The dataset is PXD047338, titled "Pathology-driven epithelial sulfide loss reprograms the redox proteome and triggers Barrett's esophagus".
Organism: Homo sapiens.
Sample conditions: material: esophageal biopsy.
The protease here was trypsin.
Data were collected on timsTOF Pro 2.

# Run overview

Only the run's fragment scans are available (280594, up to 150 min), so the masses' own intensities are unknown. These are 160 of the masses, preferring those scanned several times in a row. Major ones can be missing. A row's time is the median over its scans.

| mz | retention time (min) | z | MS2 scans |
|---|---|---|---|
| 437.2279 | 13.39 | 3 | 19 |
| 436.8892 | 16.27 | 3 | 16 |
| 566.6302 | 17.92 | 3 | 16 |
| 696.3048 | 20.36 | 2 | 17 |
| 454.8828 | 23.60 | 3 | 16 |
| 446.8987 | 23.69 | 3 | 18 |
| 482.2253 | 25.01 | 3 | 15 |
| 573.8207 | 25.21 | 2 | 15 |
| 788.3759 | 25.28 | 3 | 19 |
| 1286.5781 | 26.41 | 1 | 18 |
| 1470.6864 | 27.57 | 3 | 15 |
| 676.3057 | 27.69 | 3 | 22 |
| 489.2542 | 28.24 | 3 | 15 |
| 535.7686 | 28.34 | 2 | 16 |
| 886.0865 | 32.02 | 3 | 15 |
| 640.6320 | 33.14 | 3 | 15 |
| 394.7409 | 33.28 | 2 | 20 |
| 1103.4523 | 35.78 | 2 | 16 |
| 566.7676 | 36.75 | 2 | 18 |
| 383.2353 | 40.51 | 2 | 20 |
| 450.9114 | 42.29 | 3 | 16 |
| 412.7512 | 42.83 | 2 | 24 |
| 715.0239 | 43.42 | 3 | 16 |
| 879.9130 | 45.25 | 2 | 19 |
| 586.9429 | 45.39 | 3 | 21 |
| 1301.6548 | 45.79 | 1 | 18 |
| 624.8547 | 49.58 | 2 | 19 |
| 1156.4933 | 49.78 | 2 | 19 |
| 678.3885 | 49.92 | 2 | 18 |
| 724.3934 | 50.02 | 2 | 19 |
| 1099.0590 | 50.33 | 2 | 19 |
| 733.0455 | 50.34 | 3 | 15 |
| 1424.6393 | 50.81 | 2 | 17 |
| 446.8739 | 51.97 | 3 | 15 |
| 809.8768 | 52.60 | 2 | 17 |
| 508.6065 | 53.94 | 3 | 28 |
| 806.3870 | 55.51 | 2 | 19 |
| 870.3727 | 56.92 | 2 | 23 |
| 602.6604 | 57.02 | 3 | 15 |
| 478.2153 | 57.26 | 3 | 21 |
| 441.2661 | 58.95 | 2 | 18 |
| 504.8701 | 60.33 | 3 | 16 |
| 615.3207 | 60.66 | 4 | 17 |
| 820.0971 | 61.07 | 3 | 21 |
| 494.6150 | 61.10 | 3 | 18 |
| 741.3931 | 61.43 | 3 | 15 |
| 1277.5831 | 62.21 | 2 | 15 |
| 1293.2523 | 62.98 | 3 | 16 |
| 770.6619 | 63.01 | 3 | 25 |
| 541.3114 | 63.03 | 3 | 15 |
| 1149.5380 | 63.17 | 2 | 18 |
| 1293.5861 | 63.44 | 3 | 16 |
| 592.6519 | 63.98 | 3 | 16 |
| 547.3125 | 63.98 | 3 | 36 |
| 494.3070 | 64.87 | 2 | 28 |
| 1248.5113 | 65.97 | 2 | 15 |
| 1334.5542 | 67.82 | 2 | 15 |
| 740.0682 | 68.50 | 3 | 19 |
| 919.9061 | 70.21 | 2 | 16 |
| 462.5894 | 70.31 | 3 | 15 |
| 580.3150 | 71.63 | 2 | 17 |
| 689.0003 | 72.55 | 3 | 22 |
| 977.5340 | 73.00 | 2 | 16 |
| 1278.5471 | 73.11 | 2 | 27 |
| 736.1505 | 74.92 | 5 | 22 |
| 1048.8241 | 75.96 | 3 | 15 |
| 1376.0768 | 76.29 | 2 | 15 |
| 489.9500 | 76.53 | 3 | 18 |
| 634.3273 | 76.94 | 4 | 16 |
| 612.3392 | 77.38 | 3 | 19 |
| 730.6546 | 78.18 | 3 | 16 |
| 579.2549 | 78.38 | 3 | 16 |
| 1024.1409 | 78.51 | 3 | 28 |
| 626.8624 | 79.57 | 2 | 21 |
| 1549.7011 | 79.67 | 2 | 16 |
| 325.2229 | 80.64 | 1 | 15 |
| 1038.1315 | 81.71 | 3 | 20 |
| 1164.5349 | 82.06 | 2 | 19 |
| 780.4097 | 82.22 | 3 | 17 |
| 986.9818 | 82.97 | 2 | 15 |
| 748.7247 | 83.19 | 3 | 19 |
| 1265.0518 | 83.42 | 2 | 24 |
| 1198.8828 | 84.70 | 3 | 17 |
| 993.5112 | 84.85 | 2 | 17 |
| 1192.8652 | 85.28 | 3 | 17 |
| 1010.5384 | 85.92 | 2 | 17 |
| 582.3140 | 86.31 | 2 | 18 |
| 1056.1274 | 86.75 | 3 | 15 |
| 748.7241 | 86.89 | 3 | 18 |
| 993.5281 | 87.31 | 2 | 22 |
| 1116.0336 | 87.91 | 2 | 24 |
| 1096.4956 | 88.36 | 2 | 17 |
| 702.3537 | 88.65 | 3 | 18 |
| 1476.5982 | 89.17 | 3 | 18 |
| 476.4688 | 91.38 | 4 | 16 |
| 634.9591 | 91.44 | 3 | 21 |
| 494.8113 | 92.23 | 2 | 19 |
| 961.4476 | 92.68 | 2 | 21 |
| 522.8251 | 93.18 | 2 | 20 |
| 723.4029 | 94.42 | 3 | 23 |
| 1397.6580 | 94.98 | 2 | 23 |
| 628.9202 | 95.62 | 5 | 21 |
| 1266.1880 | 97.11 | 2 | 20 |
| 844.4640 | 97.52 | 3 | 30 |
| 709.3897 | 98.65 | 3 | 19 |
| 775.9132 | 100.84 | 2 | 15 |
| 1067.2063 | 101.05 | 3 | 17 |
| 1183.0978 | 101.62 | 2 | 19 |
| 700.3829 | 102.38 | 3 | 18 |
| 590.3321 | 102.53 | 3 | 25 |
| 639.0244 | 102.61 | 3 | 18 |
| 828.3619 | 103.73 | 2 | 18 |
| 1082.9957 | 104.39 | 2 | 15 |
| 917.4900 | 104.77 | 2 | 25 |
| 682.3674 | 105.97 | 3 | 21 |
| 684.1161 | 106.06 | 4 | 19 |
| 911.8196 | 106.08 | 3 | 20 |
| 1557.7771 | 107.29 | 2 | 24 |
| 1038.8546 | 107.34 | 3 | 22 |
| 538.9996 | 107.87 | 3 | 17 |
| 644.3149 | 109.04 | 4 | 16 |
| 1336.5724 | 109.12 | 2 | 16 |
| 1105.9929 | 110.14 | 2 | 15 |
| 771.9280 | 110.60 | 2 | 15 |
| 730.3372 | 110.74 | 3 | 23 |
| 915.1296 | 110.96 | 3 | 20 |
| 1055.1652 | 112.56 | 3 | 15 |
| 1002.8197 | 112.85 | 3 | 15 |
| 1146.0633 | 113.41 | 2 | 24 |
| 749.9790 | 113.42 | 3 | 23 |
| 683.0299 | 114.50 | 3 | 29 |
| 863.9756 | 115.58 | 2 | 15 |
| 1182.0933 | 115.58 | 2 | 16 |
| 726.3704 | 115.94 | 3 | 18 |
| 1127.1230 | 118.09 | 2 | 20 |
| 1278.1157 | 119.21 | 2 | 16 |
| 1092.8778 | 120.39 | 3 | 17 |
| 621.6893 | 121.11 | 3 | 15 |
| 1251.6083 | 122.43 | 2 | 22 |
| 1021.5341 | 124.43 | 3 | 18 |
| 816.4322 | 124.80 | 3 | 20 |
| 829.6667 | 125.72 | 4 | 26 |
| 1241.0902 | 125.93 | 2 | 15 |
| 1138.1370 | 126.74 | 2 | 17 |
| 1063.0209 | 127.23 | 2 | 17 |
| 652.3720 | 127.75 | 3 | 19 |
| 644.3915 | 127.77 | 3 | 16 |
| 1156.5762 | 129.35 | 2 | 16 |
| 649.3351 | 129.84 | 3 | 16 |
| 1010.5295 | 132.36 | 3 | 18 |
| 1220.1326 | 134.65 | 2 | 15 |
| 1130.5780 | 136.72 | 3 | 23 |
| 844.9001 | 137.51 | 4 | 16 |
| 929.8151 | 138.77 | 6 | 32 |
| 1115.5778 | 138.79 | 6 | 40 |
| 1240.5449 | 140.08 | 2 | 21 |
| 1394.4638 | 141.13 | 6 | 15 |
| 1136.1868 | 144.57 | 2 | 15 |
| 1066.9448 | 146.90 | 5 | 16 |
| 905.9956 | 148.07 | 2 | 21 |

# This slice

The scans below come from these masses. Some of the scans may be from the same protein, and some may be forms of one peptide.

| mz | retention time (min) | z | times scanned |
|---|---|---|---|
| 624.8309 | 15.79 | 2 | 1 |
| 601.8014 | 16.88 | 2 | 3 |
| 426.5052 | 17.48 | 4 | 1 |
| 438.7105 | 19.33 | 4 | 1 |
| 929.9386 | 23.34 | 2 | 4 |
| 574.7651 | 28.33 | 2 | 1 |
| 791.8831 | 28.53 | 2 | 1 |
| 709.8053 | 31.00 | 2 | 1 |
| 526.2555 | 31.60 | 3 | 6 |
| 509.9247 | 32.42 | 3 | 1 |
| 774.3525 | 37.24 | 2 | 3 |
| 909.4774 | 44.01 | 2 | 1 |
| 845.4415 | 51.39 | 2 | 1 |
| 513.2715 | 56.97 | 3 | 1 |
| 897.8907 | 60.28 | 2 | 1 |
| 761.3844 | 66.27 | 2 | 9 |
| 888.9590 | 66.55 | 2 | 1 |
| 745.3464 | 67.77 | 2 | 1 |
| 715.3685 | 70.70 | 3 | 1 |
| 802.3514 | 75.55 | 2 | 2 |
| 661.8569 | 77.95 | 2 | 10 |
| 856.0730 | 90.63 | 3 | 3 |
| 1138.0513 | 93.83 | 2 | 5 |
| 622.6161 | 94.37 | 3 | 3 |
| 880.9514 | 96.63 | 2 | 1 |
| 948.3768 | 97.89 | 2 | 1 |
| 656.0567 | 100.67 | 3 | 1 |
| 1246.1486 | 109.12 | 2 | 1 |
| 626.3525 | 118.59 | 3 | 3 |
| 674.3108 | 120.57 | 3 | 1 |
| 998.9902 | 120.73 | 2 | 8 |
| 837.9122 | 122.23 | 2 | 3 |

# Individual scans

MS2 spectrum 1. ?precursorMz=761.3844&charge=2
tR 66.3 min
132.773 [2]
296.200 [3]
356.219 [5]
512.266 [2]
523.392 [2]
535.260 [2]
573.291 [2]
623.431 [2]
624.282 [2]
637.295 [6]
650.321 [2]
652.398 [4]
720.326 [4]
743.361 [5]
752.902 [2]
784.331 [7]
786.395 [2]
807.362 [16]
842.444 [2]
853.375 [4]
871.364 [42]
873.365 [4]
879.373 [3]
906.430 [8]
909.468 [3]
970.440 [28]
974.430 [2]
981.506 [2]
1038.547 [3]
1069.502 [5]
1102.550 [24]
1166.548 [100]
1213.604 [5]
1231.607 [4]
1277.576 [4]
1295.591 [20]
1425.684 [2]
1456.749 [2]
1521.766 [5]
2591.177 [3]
Fragment matches:
ion	m/z
b3	356.219
y9++	535.260
y5	637.295
y6	784.331
y7-CH4SO	807.362
y7	871.364
y8-CH4SO	906.430
y8	970.440
y9	1069.502
y10-CH4SO	1102.550
y10	1166.548
y11-H2O	1277.576
y11	1295.591
prec	1521.766
Top hit: LLEPVVSM(ox)SDM(ox)LR
Est. probability: 99%
Protein: Vacuolar protein sorting-associated protein 4B (VPS4B, O75351)

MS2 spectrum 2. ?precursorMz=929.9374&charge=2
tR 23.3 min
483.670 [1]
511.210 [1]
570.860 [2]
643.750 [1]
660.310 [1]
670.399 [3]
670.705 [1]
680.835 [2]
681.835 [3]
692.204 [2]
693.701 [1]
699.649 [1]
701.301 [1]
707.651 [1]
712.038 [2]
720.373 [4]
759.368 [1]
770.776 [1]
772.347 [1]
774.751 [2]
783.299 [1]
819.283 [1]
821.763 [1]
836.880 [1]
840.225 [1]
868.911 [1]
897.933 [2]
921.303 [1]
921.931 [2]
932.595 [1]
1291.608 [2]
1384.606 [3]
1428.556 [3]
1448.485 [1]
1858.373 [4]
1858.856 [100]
Fragment matches: -
Top hit: not identified

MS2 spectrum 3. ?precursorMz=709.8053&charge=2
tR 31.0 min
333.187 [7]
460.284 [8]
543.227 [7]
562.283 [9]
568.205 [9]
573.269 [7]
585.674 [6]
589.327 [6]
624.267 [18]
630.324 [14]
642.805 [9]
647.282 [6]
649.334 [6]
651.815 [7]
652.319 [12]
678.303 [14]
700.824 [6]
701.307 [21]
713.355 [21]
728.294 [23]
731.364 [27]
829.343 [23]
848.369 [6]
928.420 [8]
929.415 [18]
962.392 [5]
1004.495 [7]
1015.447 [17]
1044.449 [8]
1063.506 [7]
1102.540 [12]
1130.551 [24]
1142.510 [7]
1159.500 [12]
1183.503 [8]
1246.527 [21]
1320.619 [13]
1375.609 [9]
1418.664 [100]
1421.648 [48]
Fragment matches:
ion	m/z
y3	333.187
y10-NH3++	543.227
y6-H3PO4	630.324
prec-NH3++	701.307
y6	728.294
y7-H3PO4	731.364
y7	829.343
y8	928.420
y10-H3PO4	1004.495
y9	1015.447
y11	1159.500
y12	1246.527
Top hit: TASGSSVTS(ph)LDGTR
Est. probability: 85%
Competing matches: TASGSSVTSLDGT(ph)R 10%
The site of the modification is ambiguous.
Protein: Protein NDRG1 (NDRG1, Q92597)

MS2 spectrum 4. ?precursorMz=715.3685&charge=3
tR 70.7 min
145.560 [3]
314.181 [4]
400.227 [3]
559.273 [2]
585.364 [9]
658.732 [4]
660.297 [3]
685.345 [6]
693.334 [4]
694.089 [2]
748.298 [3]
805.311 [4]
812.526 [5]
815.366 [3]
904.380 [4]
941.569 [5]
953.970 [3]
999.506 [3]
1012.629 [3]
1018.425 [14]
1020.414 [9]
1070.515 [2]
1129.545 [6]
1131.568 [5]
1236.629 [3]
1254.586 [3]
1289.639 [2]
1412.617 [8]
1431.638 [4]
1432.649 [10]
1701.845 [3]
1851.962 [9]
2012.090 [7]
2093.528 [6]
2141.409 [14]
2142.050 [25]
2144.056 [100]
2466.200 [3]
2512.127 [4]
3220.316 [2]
Fragment matches:
ion	m/z
y5	585.364
b6	805.311
y7	812.526
b7	904.380
y8	941.569
b17++	999.506
b12	1431.638
Top hit: (ac)-SREM(ox)QDVDLAEVKPLVEK
Est. probability: 90%
Protein: Protein NDRG1 (NDRG1, Q92597)

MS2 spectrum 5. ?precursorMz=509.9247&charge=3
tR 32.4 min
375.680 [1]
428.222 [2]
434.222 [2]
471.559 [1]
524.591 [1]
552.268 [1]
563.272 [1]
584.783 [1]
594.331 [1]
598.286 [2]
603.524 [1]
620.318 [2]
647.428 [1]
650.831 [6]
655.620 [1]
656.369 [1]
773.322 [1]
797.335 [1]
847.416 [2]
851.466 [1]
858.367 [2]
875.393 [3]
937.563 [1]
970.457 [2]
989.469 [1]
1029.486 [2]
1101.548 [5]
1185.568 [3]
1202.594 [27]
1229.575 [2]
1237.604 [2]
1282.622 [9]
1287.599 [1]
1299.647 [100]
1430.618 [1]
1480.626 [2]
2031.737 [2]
Fragment matches:
ion	m/z
b9++	552.268
y8	1101.548
y9-NH3	1185.568
y9	1202.594
y10-NH3	1282.622
y10	1299.647
Top hit: DLPTNRENYIHR
Est. probability: 60%
Protein: Eukaryotic initiation factor 4A-I (EIF4A1, P60842) (or a close relative), if the peptide is right

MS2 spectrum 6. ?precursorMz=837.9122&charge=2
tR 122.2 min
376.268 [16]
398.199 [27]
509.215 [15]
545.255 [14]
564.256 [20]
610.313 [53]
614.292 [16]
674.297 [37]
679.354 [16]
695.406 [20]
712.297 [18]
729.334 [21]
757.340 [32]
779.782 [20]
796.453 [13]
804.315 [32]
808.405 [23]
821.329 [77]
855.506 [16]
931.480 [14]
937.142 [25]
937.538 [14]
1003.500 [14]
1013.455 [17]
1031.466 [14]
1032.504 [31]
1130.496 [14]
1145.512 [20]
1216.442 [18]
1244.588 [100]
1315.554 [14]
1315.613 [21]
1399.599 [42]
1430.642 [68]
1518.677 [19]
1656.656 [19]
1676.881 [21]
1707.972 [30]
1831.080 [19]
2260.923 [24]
Fragment matches:
ion	m/z
b4-H2O	398.199
b5	545.255
int(PLNVAD)	610.313
b6	674.297
b7	821.329
y9-CH4SO	937.538
b9-H2O	1013.455
b9	1031.466
b10	1145.512
b11	1244.588
b12	1315.613
b13	1430.642
Top hit: NTSIEEM(ox)PLNVADLI
Est. probability: 99%
Protein: Eukaryotic initiation factor 4A-I (EIF4A1, P60842)

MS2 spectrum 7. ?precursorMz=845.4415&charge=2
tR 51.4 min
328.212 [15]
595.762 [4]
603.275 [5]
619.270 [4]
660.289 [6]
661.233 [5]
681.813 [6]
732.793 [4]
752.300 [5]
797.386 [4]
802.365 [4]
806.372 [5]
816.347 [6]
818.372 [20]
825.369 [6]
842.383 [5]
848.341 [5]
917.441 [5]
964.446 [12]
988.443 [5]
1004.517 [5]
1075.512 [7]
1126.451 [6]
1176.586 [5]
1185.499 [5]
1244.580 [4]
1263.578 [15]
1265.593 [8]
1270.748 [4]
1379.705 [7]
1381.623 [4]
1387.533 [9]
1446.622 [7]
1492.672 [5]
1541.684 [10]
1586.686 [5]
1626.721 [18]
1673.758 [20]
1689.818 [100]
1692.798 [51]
Fragment matches:
ion	m/z
y7	818.372
y8	917.441
y10	1075.512
y12	1263.578
Top hit: TLLVSTSAVDNNEAQK
Est. probability: 90%
Protein: RNA-binding protein 26 (RBM26, Q5T8P6)

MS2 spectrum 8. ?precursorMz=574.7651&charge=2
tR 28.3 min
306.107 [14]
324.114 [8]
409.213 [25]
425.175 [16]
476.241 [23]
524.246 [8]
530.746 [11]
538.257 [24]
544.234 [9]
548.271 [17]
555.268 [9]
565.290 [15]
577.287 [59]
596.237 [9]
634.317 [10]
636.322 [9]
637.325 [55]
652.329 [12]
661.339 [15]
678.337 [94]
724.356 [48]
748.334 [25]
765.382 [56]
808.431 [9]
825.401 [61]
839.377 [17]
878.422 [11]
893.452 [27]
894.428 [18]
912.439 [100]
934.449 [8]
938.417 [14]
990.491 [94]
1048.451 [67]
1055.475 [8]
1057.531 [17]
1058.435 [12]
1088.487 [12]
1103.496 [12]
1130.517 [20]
Fragment matches: -
Top hit: not identified

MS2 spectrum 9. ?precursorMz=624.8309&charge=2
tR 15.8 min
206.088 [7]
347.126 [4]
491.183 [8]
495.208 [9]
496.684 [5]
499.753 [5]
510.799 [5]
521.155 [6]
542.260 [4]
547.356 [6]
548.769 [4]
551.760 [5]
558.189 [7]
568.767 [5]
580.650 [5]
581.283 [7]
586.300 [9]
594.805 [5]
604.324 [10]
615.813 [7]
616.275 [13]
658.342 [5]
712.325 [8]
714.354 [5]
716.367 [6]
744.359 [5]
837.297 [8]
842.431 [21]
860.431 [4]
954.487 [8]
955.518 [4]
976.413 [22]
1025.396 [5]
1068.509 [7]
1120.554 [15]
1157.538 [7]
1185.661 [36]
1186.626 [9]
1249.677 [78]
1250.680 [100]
Fragment matches:
ion	m/z
b7-NH3	712.325
b8	842.431
b9	955.518
y10	1120.554
Top hit: KETNNAAIIM(ox)K
Est. probability: 90%
Protein: Glia maturation factor beta (GMFB, P60983)

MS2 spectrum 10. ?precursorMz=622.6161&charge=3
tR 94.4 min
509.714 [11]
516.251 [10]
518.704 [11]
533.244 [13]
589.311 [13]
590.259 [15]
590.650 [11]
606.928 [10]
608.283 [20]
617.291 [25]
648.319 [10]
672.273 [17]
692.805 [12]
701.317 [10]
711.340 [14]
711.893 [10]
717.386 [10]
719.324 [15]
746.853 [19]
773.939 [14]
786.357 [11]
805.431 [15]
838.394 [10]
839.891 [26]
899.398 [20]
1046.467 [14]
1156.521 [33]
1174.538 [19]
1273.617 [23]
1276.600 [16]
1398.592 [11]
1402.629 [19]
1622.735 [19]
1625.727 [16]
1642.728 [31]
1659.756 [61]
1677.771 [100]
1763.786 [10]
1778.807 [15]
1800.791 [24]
Fragment matches: -
Top hit: unknown

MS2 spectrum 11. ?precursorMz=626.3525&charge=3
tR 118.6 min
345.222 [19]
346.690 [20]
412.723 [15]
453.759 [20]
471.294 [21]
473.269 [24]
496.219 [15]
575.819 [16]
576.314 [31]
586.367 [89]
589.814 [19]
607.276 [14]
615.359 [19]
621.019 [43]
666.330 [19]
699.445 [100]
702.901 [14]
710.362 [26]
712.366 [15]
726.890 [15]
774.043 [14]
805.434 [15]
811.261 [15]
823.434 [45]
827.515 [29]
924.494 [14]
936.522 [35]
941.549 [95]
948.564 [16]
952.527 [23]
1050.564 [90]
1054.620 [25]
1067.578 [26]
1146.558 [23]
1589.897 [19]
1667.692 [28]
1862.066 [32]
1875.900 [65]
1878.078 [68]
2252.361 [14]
Fragment matches:
ion	m/z
y3	345.222
b4	496.219
y5	586.367
b10++	589.814
y6	699.445
b12++	702.901
b6	710.362
b7-H2O	805.434
b7	823.434
y7	827.515
b8	936.522
y8	941.549
b9	1050.564
y9	1054.620
b14	1589.897
Top hit: RDSHLTLLNQLLQGLR
Est. probability: 90%
Protein: Large ribosomal subunit protein bL17m (MRPL17, Q9NRX2)

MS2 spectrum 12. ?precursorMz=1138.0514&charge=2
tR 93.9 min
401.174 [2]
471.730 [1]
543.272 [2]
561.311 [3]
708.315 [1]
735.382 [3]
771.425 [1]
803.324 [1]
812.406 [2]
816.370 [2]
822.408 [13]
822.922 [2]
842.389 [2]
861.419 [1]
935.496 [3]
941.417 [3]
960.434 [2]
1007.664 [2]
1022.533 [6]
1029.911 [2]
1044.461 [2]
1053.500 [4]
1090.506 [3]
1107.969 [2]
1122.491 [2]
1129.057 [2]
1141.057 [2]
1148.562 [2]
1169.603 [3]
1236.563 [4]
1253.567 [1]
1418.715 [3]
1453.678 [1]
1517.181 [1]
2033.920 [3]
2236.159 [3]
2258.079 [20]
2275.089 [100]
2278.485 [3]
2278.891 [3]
Fragment matches:
ion	m/z
b6	543.272
y7	735.382
y8	822.408
y9	935.496
b10-H2O	941.417
y10	1022.533
y11	1169.603
b12	1253.567
b14	1453.678
prec	2275.089
Top hit: AVATEANNSTFFSISSSDLVSK
Est. probability: 90%
Protein: Vacuolar protein sorting-associated protein 4B (VPS4B, O75351)

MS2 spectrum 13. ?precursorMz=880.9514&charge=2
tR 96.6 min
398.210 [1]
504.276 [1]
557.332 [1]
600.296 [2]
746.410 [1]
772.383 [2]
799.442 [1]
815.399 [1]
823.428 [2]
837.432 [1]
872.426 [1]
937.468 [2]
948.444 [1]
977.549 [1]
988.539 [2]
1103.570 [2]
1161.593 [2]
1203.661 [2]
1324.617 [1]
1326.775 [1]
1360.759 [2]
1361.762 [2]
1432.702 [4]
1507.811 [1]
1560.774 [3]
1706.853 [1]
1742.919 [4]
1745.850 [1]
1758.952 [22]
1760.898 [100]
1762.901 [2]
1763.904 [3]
Fragment matches:
ion	m/z
b4-H2O	398.210
y4	504.276
y6	746.410
y13-NH3++	772.383
y14++	837.432
prec-NH3++	872.426
y8	988.539
y9	1103.570
y12	1432.702
y13	1560.774
prec	1760.898
Top hit: SLQSELDEINKELSR
Est. probability: 90%
Protein: Occludin (OCLN, Q16625)

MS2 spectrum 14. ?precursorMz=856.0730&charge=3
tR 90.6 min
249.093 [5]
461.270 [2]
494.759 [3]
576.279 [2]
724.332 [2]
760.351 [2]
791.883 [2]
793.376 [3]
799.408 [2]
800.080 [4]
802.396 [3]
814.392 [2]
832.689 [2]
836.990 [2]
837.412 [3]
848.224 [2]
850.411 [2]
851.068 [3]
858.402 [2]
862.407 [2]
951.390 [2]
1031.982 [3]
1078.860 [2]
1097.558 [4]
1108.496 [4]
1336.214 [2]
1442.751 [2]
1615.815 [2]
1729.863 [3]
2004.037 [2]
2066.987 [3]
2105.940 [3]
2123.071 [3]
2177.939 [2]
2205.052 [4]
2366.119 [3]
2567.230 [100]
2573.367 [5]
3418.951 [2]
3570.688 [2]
Fragment matches:
ion	m/z
b2	249.093
y6	724.332
b14++	791.883
y14-H2O++	799.408
y7	837.412
prec-NH3+++	850.411
b8	951.390
y9	1097.558
y14	1615.815
y15	1729.863
y18	2105.940
y19	2205.052
Top hit: (pyro)-QHIVNDM(ox)NPGNLHLFINAYNSR
Est. probability: 90%
Protein: Protein NDRG1 (NDRG1, Q92597)

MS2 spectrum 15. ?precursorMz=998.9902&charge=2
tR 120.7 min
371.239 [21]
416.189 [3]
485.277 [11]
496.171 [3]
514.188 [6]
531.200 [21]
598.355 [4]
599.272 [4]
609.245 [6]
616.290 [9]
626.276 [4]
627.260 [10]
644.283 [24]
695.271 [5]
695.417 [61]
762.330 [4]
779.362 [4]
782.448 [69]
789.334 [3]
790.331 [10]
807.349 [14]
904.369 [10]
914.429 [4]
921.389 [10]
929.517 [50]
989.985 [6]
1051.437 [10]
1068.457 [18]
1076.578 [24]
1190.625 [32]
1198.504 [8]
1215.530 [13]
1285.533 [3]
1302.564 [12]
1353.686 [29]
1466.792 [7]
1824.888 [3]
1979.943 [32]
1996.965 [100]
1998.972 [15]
Fragment matches:
ion	m/z
y3	371.239
y4	485.277
b5	531.200
a6	616.290
b6-H2O	626.276
b6-NH3	627.260
b6	644.283
y6	695.417
y7	782.448
b7-H2O	789.334
b7-NH3	790.331
b7	807.349
b8-NH3	904.369
b8	921.389
y8	929.517
prec-H2O++	989.985
b9-NH3	1051.437
b9	1068.457
y9	1076.578
y10	1190.625
b10-NH3	1198.504
b10	1215.530
b11-NH3	1285.533
b11	1302.564
y11	1353.686
y15	1824.888
prec	1996.965
Top hit: ATENDIYNFFSPLNPVR
Est. probability: 99%
Protein: Heterogeneous nuclear ribonucleoprotein H (HNRNPH1, P31943) (or a close relative)

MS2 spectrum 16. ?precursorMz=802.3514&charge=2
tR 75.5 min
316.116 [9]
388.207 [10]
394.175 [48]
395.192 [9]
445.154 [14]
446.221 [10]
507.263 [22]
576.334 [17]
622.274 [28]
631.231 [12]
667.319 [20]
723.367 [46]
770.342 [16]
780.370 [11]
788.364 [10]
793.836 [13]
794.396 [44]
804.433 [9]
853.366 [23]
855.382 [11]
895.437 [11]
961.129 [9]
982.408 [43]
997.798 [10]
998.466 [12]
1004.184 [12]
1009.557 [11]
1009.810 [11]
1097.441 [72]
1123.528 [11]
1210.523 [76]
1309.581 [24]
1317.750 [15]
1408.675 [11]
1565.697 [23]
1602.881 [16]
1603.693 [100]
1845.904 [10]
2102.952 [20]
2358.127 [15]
Fragment matches:
ion	m/z
b3	394.175
int(EADE)	445.154
b4	507.263
y5	667.319
prec-NH3++	793.836
y7	853.366
y8	982.408
y9	1097.441
y10	1210.523
y11	1309.581
prec	1603.693
Top hit: M(ox)FVLDEADEM(diox)LSR
Est. probability: 85%
Protein: Eukaryotic initiation factor 4A-I (EIF4A1, P60842) (or a close relative)

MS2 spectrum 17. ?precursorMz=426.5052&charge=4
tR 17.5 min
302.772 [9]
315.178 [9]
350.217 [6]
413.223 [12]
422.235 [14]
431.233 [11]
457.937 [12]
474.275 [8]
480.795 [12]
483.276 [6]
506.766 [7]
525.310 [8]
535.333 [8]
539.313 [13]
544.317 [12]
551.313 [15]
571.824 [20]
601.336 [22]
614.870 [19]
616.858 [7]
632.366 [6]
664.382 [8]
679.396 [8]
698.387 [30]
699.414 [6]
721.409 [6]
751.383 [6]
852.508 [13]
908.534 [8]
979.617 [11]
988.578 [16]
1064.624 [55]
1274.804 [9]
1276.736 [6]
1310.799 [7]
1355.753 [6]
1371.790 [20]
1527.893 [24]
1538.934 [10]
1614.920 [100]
Fragment matches:
ion	m/z
b3	315.178
y3-H2O	413.223
y3	431.233
int(PARPL)	535.333
y4	544.317
b11-NH3++	571.824
y5	601.336
y6	698.387
b9-NH3	988.578
y9	1064.624
y12-NH3	1371.790
y13-NH3	1527.893
y14-NH3	1614.920
Top hit: ASRPARPLRPGLQQR
Est. probability: 99%
Protein: Ras association domain-containing protein 5 (RASSF5, Q8WWW0)

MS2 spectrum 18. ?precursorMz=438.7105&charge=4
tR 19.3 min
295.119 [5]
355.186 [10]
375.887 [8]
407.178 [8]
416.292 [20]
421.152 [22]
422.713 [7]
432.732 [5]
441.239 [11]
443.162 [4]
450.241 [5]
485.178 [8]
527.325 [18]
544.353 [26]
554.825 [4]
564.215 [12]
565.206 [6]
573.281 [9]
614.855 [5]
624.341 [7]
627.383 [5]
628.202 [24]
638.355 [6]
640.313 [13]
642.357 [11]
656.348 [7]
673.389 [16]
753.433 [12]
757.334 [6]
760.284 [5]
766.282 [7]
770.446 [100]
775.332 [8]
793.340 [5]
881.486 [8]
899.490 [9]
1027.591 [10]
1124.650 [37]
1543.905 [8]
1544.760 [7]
Fragment matches:
ion	m/z
y3	416.292
prec-CH4SO++++	422.713
y7-H2O++	441.239
y7++	450.241
y4-NH3	527.325
y4	544.353
int(PEQLR)	624.341
b5	628.202
y5	673.389
y6-NH3	753.433
y6	770.446
y7-H2O	881.486
y7	899.490
y8	1027.591
y9	1124.650
y13-H2O	1544.760
Top hit: (ac)-M(ox)EGHDPKEPEQLRK
Est. probability: 99%
Protein: a variant or close relative of Heterogeneous nuclear ribonucleoprotein A3 (HNRNPA3, P51991)

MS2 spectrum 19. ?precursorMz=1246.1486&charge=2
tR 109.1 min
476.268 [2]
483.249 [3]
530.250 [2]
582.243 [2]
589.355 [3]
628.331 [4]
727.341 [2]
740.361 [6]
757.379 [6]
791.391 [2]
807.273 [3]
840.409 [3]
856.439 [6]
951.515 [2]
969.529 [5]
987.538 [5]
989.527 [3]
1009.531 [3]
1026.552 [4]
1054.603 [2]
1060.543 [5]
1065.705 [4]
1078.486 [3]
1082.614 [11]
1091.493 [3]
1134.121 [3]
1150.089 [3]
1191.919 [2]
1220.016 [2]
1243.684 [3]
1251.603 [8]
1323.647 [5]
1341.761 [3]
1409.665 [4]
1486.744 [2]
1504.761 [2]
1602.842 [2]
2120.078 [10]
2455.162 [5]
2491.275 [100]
Fragment matches:
ion	m/z
y4	476.268
b5	530.250
y5	589.355
b7-NH3	740.361
b7	757.379
b8	856.439
b9-H2O	951.515
b9	969.529
y9	987.538
b10	1082.614
y11	1251.603
b13	1341.761
y13	1409.665
b14-H2O	1486.744
b14	1504.761
prec	2491.275
Top hit: LNSNTQVVLLSATM(diox)PSDVLEVTK
Est. probability: 40%
Protein: Eukaryotic initiation factor 4A-I (EIF4A1, P60842), if the peptide is right

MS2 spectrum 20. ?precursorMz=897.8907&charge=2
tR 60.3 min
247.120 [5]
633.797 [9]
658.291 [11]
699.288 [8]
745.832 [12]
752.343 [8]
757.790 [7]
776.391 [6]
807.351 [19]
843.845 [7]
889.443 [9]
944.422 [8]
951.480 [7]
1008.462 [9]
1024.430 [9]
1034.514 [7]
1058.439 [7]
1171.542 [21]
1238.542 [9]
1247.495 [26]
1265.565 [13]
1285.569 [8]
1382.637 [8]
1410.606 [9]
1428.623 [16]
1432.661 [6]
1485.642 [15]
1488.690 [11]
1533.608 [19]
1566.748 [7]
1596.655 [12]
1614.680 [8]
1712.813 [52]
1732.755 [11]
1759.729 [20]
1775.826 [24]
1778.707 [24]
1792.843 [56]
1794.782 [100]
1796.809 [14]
Fragment matches:
ion	m/z
y5	658.291
b13++	807.351
b8	1008.462
y8	1058.439
y9	1171.542
b10	1265.565
b11-H2O	1410.606
b11	1428.623
y11	1432.661
b12	1485.642
b13-NH3	1596.655
prec	1794.782
Top hit: TM(ox)NNFLDREQYGQY
Est. probability: 98%
Protein: Desmoglein-1 (DSG1, Q02413), a common contaminant

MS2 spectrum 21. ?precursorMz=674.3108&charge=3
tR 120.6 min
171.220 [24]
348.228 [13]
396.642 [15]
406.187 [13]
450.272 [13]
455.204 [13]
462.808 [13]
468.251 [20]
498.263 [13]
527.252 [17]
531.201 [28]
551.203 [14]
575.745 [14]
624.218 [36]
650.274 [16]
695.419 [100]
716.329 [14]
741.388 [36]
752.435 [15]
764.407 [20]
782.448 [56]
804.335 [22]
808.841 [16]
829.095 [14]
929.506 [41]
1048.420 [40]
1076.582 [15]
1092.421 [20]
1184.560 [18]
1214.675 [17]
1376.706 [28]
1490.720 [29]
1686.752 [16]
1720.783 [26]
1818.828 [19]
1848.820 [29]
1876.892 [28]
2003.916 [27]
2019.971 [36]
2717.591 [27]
Fragment matches: -
Top hit: no reliable match

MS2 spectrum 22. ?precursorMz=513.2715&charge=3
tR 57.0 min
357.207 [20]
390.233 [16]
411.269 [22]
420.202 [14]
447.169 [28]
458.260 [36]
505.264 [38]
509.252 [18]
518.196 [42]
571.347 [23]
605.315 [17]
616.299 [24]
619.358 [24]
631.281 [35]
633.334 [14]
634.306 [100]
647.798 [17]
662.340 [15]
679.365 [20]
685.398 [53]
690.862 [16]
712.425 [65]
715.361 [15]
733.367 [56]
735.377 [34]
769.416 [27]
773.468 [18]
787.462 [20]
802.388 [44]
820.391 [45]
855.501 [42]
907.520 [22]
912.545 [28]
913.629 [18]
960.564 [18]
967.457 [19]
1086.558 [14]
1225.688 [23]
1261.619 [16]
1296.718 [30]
Fragment matches:
ion	m/z
y4	390.233
b4	458.260
y5	505.264
b5	571.347
y6-H2O	616.299
y6	634.306
y7-H2O	715.361
y7	733.367
y8-H2O	802.388
y8	820.391
y9	967.457
Top hit: TKEVIFSVEDGSVK
Est. probability: 99%
Protein: Echinoderm microtubule-associated protein-like 2 (EML2, O95834)

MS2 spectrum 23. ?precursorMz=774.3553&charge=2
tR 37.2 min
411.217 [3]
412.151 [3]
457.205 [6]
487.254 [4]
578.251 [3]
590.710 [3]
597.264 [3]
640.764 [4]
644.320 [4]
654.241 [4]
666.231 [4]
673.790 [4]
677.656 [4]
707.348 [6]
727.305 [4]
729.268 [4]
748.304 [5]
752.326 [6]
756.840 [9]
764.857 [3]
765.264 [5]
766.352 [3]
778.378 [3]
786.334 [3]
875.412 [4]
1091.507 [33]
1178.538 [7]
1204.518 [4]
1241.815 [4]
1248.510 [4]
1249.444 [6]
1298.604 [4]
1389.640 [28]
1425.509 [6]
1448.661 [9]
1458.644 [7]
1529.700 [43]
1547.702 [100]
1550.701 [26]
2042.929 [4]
Fragment matches:
ion	m/z
b5	457.205
y6	707.348
b8-H2O	752.326
y7	778.378
y10	1091.507
y11	1178.538
y13	1389.640
prec	1547.702
Top hit: TGPNSPDTANDGFVR
Est. probability: 90%
Protein: Heterogeneous nuclear ribonucleoprotein H (HNRNPH1, P31943) (or a close relative)

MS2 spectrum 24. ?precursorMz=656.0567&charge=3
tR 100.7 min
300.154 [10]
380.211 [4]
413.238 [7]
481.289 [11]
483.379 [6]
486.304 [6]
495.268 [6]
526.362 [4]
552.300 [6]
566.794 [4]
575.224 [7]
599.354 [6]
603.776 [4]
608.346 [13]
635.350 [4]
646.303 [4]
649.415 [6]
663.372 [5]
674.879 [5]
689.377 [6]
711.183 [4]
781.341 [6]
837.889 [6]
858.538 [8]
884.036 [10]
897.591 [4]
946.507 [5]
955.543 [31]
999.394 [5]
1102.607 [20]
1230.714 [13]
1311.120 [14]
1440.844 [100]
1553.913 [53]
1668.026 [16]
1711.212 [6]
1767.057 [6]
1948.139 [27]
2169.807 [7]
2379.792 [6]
Fragment matches:
ion	m/z
b3	300.154
b4	413.238
int(PIKF)	486.304
int(FPHL)	495.268
y5	608.346
y8	955.543
y9	1102.607
y10	1230.714
y12	1440.844
y13	1553.913
Top hit: EAVILPIKFPHLFTGKR
Est. probability: 90%
Protein: Vacuolar protein sorting-associated protein 4B (VPS4B, O75351) (or a close relative)

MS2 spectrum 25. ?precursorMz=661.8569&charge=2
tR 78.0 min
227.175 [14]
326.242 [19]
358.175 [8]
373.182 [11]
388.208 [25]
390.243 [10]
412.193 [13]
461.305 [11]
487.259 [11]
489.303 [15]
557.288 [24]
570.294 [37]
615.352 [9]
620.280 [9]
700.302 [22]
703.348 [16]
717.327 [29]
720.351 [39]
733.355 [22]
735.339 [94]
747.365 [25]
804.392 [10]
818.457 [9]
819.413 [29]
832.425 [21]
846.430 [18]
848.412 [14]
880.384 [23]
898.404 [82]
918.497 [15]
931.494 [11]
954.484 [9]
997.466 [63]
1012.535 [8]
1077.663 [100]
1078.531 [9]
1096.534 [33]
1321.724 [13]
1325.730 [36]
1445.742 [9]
Fragment matches: -
Top hit: no peptide assigned

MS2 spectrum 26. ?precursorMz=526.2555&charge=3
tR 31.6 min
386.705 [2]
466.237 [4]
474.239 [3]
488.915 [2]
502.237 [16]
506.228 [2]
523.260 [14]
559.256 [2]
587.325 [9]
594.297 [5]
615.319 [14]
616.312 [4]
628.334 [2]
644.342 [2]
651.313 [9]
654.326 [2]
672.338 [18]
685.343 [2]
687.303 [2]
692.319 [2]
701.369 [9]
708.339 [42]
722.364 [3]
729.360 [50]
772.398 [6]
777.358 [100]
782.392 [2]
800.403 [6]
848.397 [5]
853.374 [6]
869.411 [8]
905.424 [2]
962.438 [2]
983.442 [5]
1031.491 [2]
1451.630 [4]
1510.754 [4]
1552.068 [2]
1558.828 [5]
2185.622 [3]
Fragment matches:
ion	m/z
b4	466.237
b5-NH3	506.228
b5	523.260
b6	594.297
b7	708.339
y5	722.364
Top hit: SKSYGANFSW(diox)NKR
Est. probability: 35%
Protein: NADH dehydrogenase [ubiquinone] iron-sulfur protein 4, mitochondrial (NDUFS4, O43181), if the peptide is right

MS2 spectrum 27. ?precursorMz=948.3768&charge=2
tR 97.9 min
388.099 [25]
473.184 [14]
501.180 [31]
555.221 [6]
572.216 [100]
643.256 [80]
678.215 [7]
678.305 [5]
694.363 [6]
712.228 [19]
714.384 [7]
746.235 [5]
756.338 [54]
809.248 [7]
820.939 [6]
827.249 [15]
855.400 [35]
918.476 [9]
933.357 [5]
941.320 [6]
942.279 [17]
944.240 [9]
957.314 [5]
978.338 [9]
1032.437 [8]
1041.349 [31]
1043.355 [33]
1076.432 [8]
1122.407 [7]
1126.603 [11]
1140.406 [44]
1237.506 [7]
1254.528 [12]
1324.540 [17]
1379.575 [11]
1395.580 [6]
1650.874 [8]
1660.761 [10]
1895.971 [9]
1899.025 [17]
Fragment matches:
ion	m/z
y6	756.338
y7	855.400
b9	1041.349
b10-H2O	1122.407
b10	1140.406
Top hit: TSEDNM(ox)TDMVTHMPDR
Est. probability: 45%
Competing matches: TSEDNMTDM(ox)VTHMPDR 15%
The site of the modification is ambiguous.
Protein: Rho GTPase-activating protein 23 (ARHGAP23, Q9P227), if the peptide is right

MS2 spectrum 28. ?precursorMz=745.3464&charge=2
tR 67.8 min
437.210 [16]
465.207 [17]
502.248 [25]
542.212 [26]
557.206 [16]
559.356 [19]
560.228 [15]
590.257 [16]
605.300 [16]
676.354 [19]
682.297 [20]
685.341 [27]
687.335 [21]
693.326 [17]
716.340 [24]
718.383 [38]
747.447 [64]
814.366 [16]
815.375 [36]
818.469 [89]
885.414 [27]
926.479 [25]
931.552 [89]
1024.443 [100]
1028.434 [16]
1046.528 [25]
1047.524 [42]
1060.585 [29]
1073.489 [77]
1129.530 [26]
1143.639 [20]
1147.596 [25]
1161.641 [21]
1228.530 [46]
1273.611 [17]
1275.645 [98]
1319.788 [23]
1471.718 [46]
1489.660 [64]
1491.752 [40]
Fragment matches:
ion	m/z
y6	814.366
y7	885.414
y9	1073.489
b11	1228.530
y11	1273.611
Top hit: DTSISTAYM(ox)ELSR
Est. probability: 90%
Protein: Immunoglobulin heavy variable 1-2 (IGHV1-2, P23083)
Further peaks fit a co-eluting peptide: SQNTELASTASLLR, charge 2, m/z 745.89; its peaks: y5 559.356, b5 560.228, y8 818.469, y9 931.552, y11 1161.641

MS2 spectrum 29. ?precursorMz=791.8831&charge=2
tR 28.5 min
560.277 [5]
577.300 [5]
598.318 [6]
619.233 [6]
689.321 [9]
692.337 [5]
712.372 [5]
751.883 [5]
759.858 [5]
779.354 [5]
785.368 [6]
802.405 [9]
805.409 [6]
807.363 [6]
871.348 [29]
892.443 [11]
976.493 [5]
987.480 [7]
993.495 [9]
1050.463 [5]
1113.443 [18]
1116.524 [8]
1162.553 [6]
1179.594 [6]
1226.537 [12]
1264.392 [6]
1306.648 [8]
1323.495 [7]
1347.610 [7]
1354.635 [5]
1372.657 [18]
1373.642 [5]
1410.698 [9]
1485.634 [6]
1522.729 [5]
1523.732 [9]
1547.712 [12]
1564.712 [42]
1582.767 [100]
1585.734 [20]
Fragment matches:
ion	m/z
y5-NH3	560.277
y5	577.300
y6	692.337
y7	805.409
y8	892.443
y9	993.495
y11-NH3	1162.553
y11	1179.594
y13-NH3	1306.648
y14	1410.698
prec	1582.767
Top hit: TASGSSVTSLDGTR(cit)SR
Est. probability: 30%
Competing matches: TASGSSVTSLDGTRSR(cit) 10%
The site of the modification is ambiguous.
Protein: Protein NDRG1 (NDRG1, Q92597), if the peptide is right

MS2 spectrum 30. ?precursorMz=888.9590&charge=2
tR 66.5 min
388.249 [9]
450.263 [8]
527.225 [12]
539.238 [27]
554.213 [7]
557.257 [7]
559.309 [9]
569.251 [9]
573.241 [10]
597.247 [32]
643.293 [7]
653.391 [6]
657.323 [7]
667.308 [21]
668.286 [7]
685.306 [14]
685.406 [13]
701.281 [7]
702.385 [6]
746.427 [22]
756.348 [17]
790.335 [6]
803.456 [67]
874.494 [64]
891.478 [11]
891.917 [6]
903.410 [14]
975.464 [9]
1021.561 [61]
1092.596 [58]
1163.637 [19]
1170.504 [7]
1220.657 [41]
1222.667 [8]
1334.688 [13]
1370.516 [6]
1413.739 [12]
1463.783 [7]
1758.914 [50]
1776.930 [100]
Fragment matches:
ion	m/z
y3	388.249
b5-H2O	539.238
b5	557.257
b6-NH3	597.247
b7-H2O	667.308
b7-NH3	668.286
b7	685.306
y7	746.427
b8	756.348
y8	803.456
y9	874.494
b9	903.410
y10	1021.561
y11	1092.596
y12	1163.637
y13	1220.657
y14	1334.688
Top hit: IAEENGAAFAGGTSLIQK
Est. probability: 99%
Protein: Large ribosomal subunit protein uL1m (MRPL1, Q9BYD6)

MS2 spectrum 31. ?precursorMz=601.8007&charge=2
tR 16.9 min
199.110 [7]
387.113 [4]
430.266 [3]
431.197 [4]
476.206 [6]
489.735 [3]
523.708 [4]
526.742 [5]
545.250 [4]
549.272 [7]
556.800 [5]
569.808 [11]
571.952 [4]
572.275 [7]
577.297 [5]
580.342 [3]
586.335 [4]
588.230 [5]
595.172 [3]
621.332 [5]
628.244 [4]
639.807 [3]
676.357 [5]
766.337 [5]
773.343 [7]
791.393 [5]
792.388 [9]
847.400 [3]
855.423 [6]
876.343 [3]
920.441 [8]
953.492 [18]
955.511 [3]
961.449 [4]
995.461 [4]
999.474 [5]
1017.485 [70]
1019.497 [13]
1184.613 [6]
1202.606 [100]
Fragment matches:
ion	m/z
y4	430.266
prec-CH4SO++	569.808
y5	577.297
int(PEDVM(ox))	588.230
y6	676.357
b7	773.343
y7	791.393
y8	920.441
y9-CH4SO	953.492
y9-H2O	999.474
y9	1017.485
prec	1202.606
Top hit: GKPEDVM(ox)PSVK
Est. probability: 99%
Protein: Ubiquitin domain-containing protein UBFD1 (UBFD1, O14562)

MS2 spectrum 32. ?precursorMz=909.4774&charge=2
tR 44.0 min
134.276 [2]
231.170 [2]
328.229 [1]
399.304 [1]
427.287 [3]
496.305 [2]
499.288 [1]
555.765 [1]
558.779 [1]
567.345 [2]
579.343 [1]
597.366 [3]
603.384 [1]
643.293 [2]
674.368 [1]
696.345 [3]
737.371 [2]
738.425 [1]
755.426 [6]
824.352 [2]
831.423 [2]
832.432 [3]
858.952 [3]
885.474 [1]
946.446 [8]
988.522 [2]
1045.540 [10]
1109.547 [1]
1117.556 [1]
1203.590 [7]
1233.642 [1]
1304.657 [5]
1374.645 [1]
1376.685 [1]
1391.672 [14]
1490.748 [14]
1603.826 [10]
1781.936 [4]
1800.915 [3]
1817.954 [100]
Against scan 7, the neutral mass is about 128.07 Da heavier. Moved by the same mass: scan 7's y7 to 946.446 (y8 here), y10 to 1203.590 (y11 here), y12 to 1391.672 (y13 here).
Fragment matches:
ion	m/z
b3	328.229
b4	427.287
b5-H2O	496.305
y10++	558.779
b6-H2O	597.366
y13++	696.345
y14-NH3++	737.371
b8-H2O	755.426
y7	831.423
y16++	858.952
y8	946.446
y9	1045.540
y11	1203.590
y12	1304.657
y13-NH3	1374.645
y13	1391.672
y14	1490.748
y15	1603.826
prec	1817.954
Top hit: TLLVSTSAVDNNEAQKK
Est. probability: 99%
Protein: RNA-binding protein 26 (RBM26, Q5T8P6)

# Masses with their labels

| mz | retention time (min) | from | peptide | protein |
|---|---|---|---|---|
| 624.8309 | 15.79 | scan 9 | KETNNAAIIM(ox)K | GMFB |
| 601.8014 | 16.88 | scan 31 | GKPEDVM(ox)PSVK | UBFD1 |
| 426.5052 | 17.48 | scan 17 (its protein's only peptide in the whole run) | ASRPARPLRPGLQQR | RASSF5 (rests on one peptide) |
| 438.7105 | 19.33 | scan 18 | (ac)-M(ox)EGHDPKEPEQLRK | a variant or close relative of HNRNPA3 |
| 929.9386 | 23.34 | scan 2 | unlabelled | - |
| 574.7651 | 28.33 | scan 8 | unlabelled | - |
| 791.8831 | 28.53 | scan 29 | TASGSSVTSLDGTR(cit)SR (only a guess) | NDRG1, if the peptide is right |
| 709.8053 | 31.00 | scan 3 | TASGSSVTS(ph)LDGTR (site uncertain) | NDRG1 |
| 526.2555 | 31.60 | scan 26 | SKSYGANFSW(diox)NKR (only a guess) | NDUFS4, if the peptide is right |
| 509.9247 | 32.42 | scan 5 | DLPTNRENYIHR (uncertain) | EIF4A1 (or a close relative), if the peptide is right |
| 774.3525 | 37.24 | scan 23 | TGPNSPDTANDGFVR | HNRNPH1 (or a close relative) |
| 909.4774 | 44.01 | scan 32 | TLLVSTSAVDNNEAQKK | RBM26 |
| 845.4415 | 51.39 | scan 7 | TLLVSTSAVDNNEAQK | RBM26 |
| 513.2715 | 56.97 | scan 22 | TKEVIFSVEDGSVK | EML2 |
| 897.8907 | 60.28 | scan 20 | TM(ox)NNFLDREQYGQY | DSG1, a contaminant |
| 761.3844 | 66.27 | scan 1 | LLEPVVSM(ox)SDM(ox)LR | VPS4B |
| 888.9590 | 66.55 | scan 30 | IAEENGAAFAGGTSLIQK | MRPL1 |
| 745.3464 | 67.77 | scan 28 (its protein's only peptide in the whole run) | DTSISTAYM(ox)ELSR | IGHV1-2 (rests on one peptide) |
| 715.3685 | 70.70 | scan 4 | (ac)-SREM(ox)QDVDLAEVKPLVEK | NDRG1 |
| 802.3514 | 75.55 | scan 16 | M(ox)FVLDEADEM(diox)LSR | EIF4A1 (or a close relative) |
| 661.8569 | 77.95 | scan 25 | unlabelled | - |
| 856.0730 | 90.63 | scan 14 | (pyro)-QHIVNDM(ox)NPGNLHLFINAYNSR | NDRG1 |
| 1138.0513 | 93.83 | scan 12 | AVATEANNSTFFSISSSDLVSK | VPS4B |
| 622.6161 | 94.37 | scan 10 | unlabelled | - |
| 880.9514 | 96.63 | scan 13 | SLQSELDEINKELSR | OCLN |
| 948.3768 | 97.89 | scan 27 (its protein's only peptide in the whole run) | TSEDNM(ox)TDMVTHMPDR (only a guess) | ARHGAP23, if the peptide is right (rests on one peptide) |
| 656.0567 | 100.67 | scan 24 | EAVILPIKFPHLFTGKR | VPS4B (or a close relative) |
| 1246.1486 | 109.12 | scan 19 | LNSNTQVVLLSATM(diox)PSDVLEVTK (only a guess) | EIF4A1, if the peptide is right |
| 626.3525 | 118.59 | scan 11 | RDSHLTLLNQLLQGLR | MRPL17 |
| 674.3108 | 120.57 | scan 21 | unlabelled | - |
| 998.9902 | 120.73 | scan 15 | ATENDIYNFFSPLNPVR | HNRNPH1 (or a close relative) |
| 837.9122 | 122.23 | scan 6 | NTSIEEM(ox)PLNVADLI | EIF4A1 |

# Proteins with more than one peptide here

- Scans 1, 12 and 24: 3 peptides of Vacuolar protein sorting-associated protein 4B (VPS4B, O75351). These scans cover residues 148-164, 186-207 and 404-416 of its 444 residues. 1 of the peptides could also come from a close relative.
- Scans 3, 4 and 14: 3 peptides of Protein NDRG1 (NDRG1, Q92597). These scans cover residues 2-19, 213-234 and 328-341 of its 394 residues. Scan 29 may belong here too.
- Scans 6 and 16: 2 peptides of Eukaryotic initiation factor 4A-I (EIF4A1, P60842). These scans cover residues 178-190 and 392-406 of its 406 residues. 1 of the peptides could also come from a close relative. Scans 5 and 19 may belong here too.
- Scans 7 and 32: 2 peptides of RNA-binding protein 26 (RBM26, Q5T8P6). These scans cover residues 710-726 of its 1007 residues.
- Scans 15 and 23: 2 peptides of Heterogeneous nuclear ribonucleoprotein H (HNRNPH1, P31943). These scans cover residues 100-114 and 300-316 of its 449 residues. Each could also come from a close relative.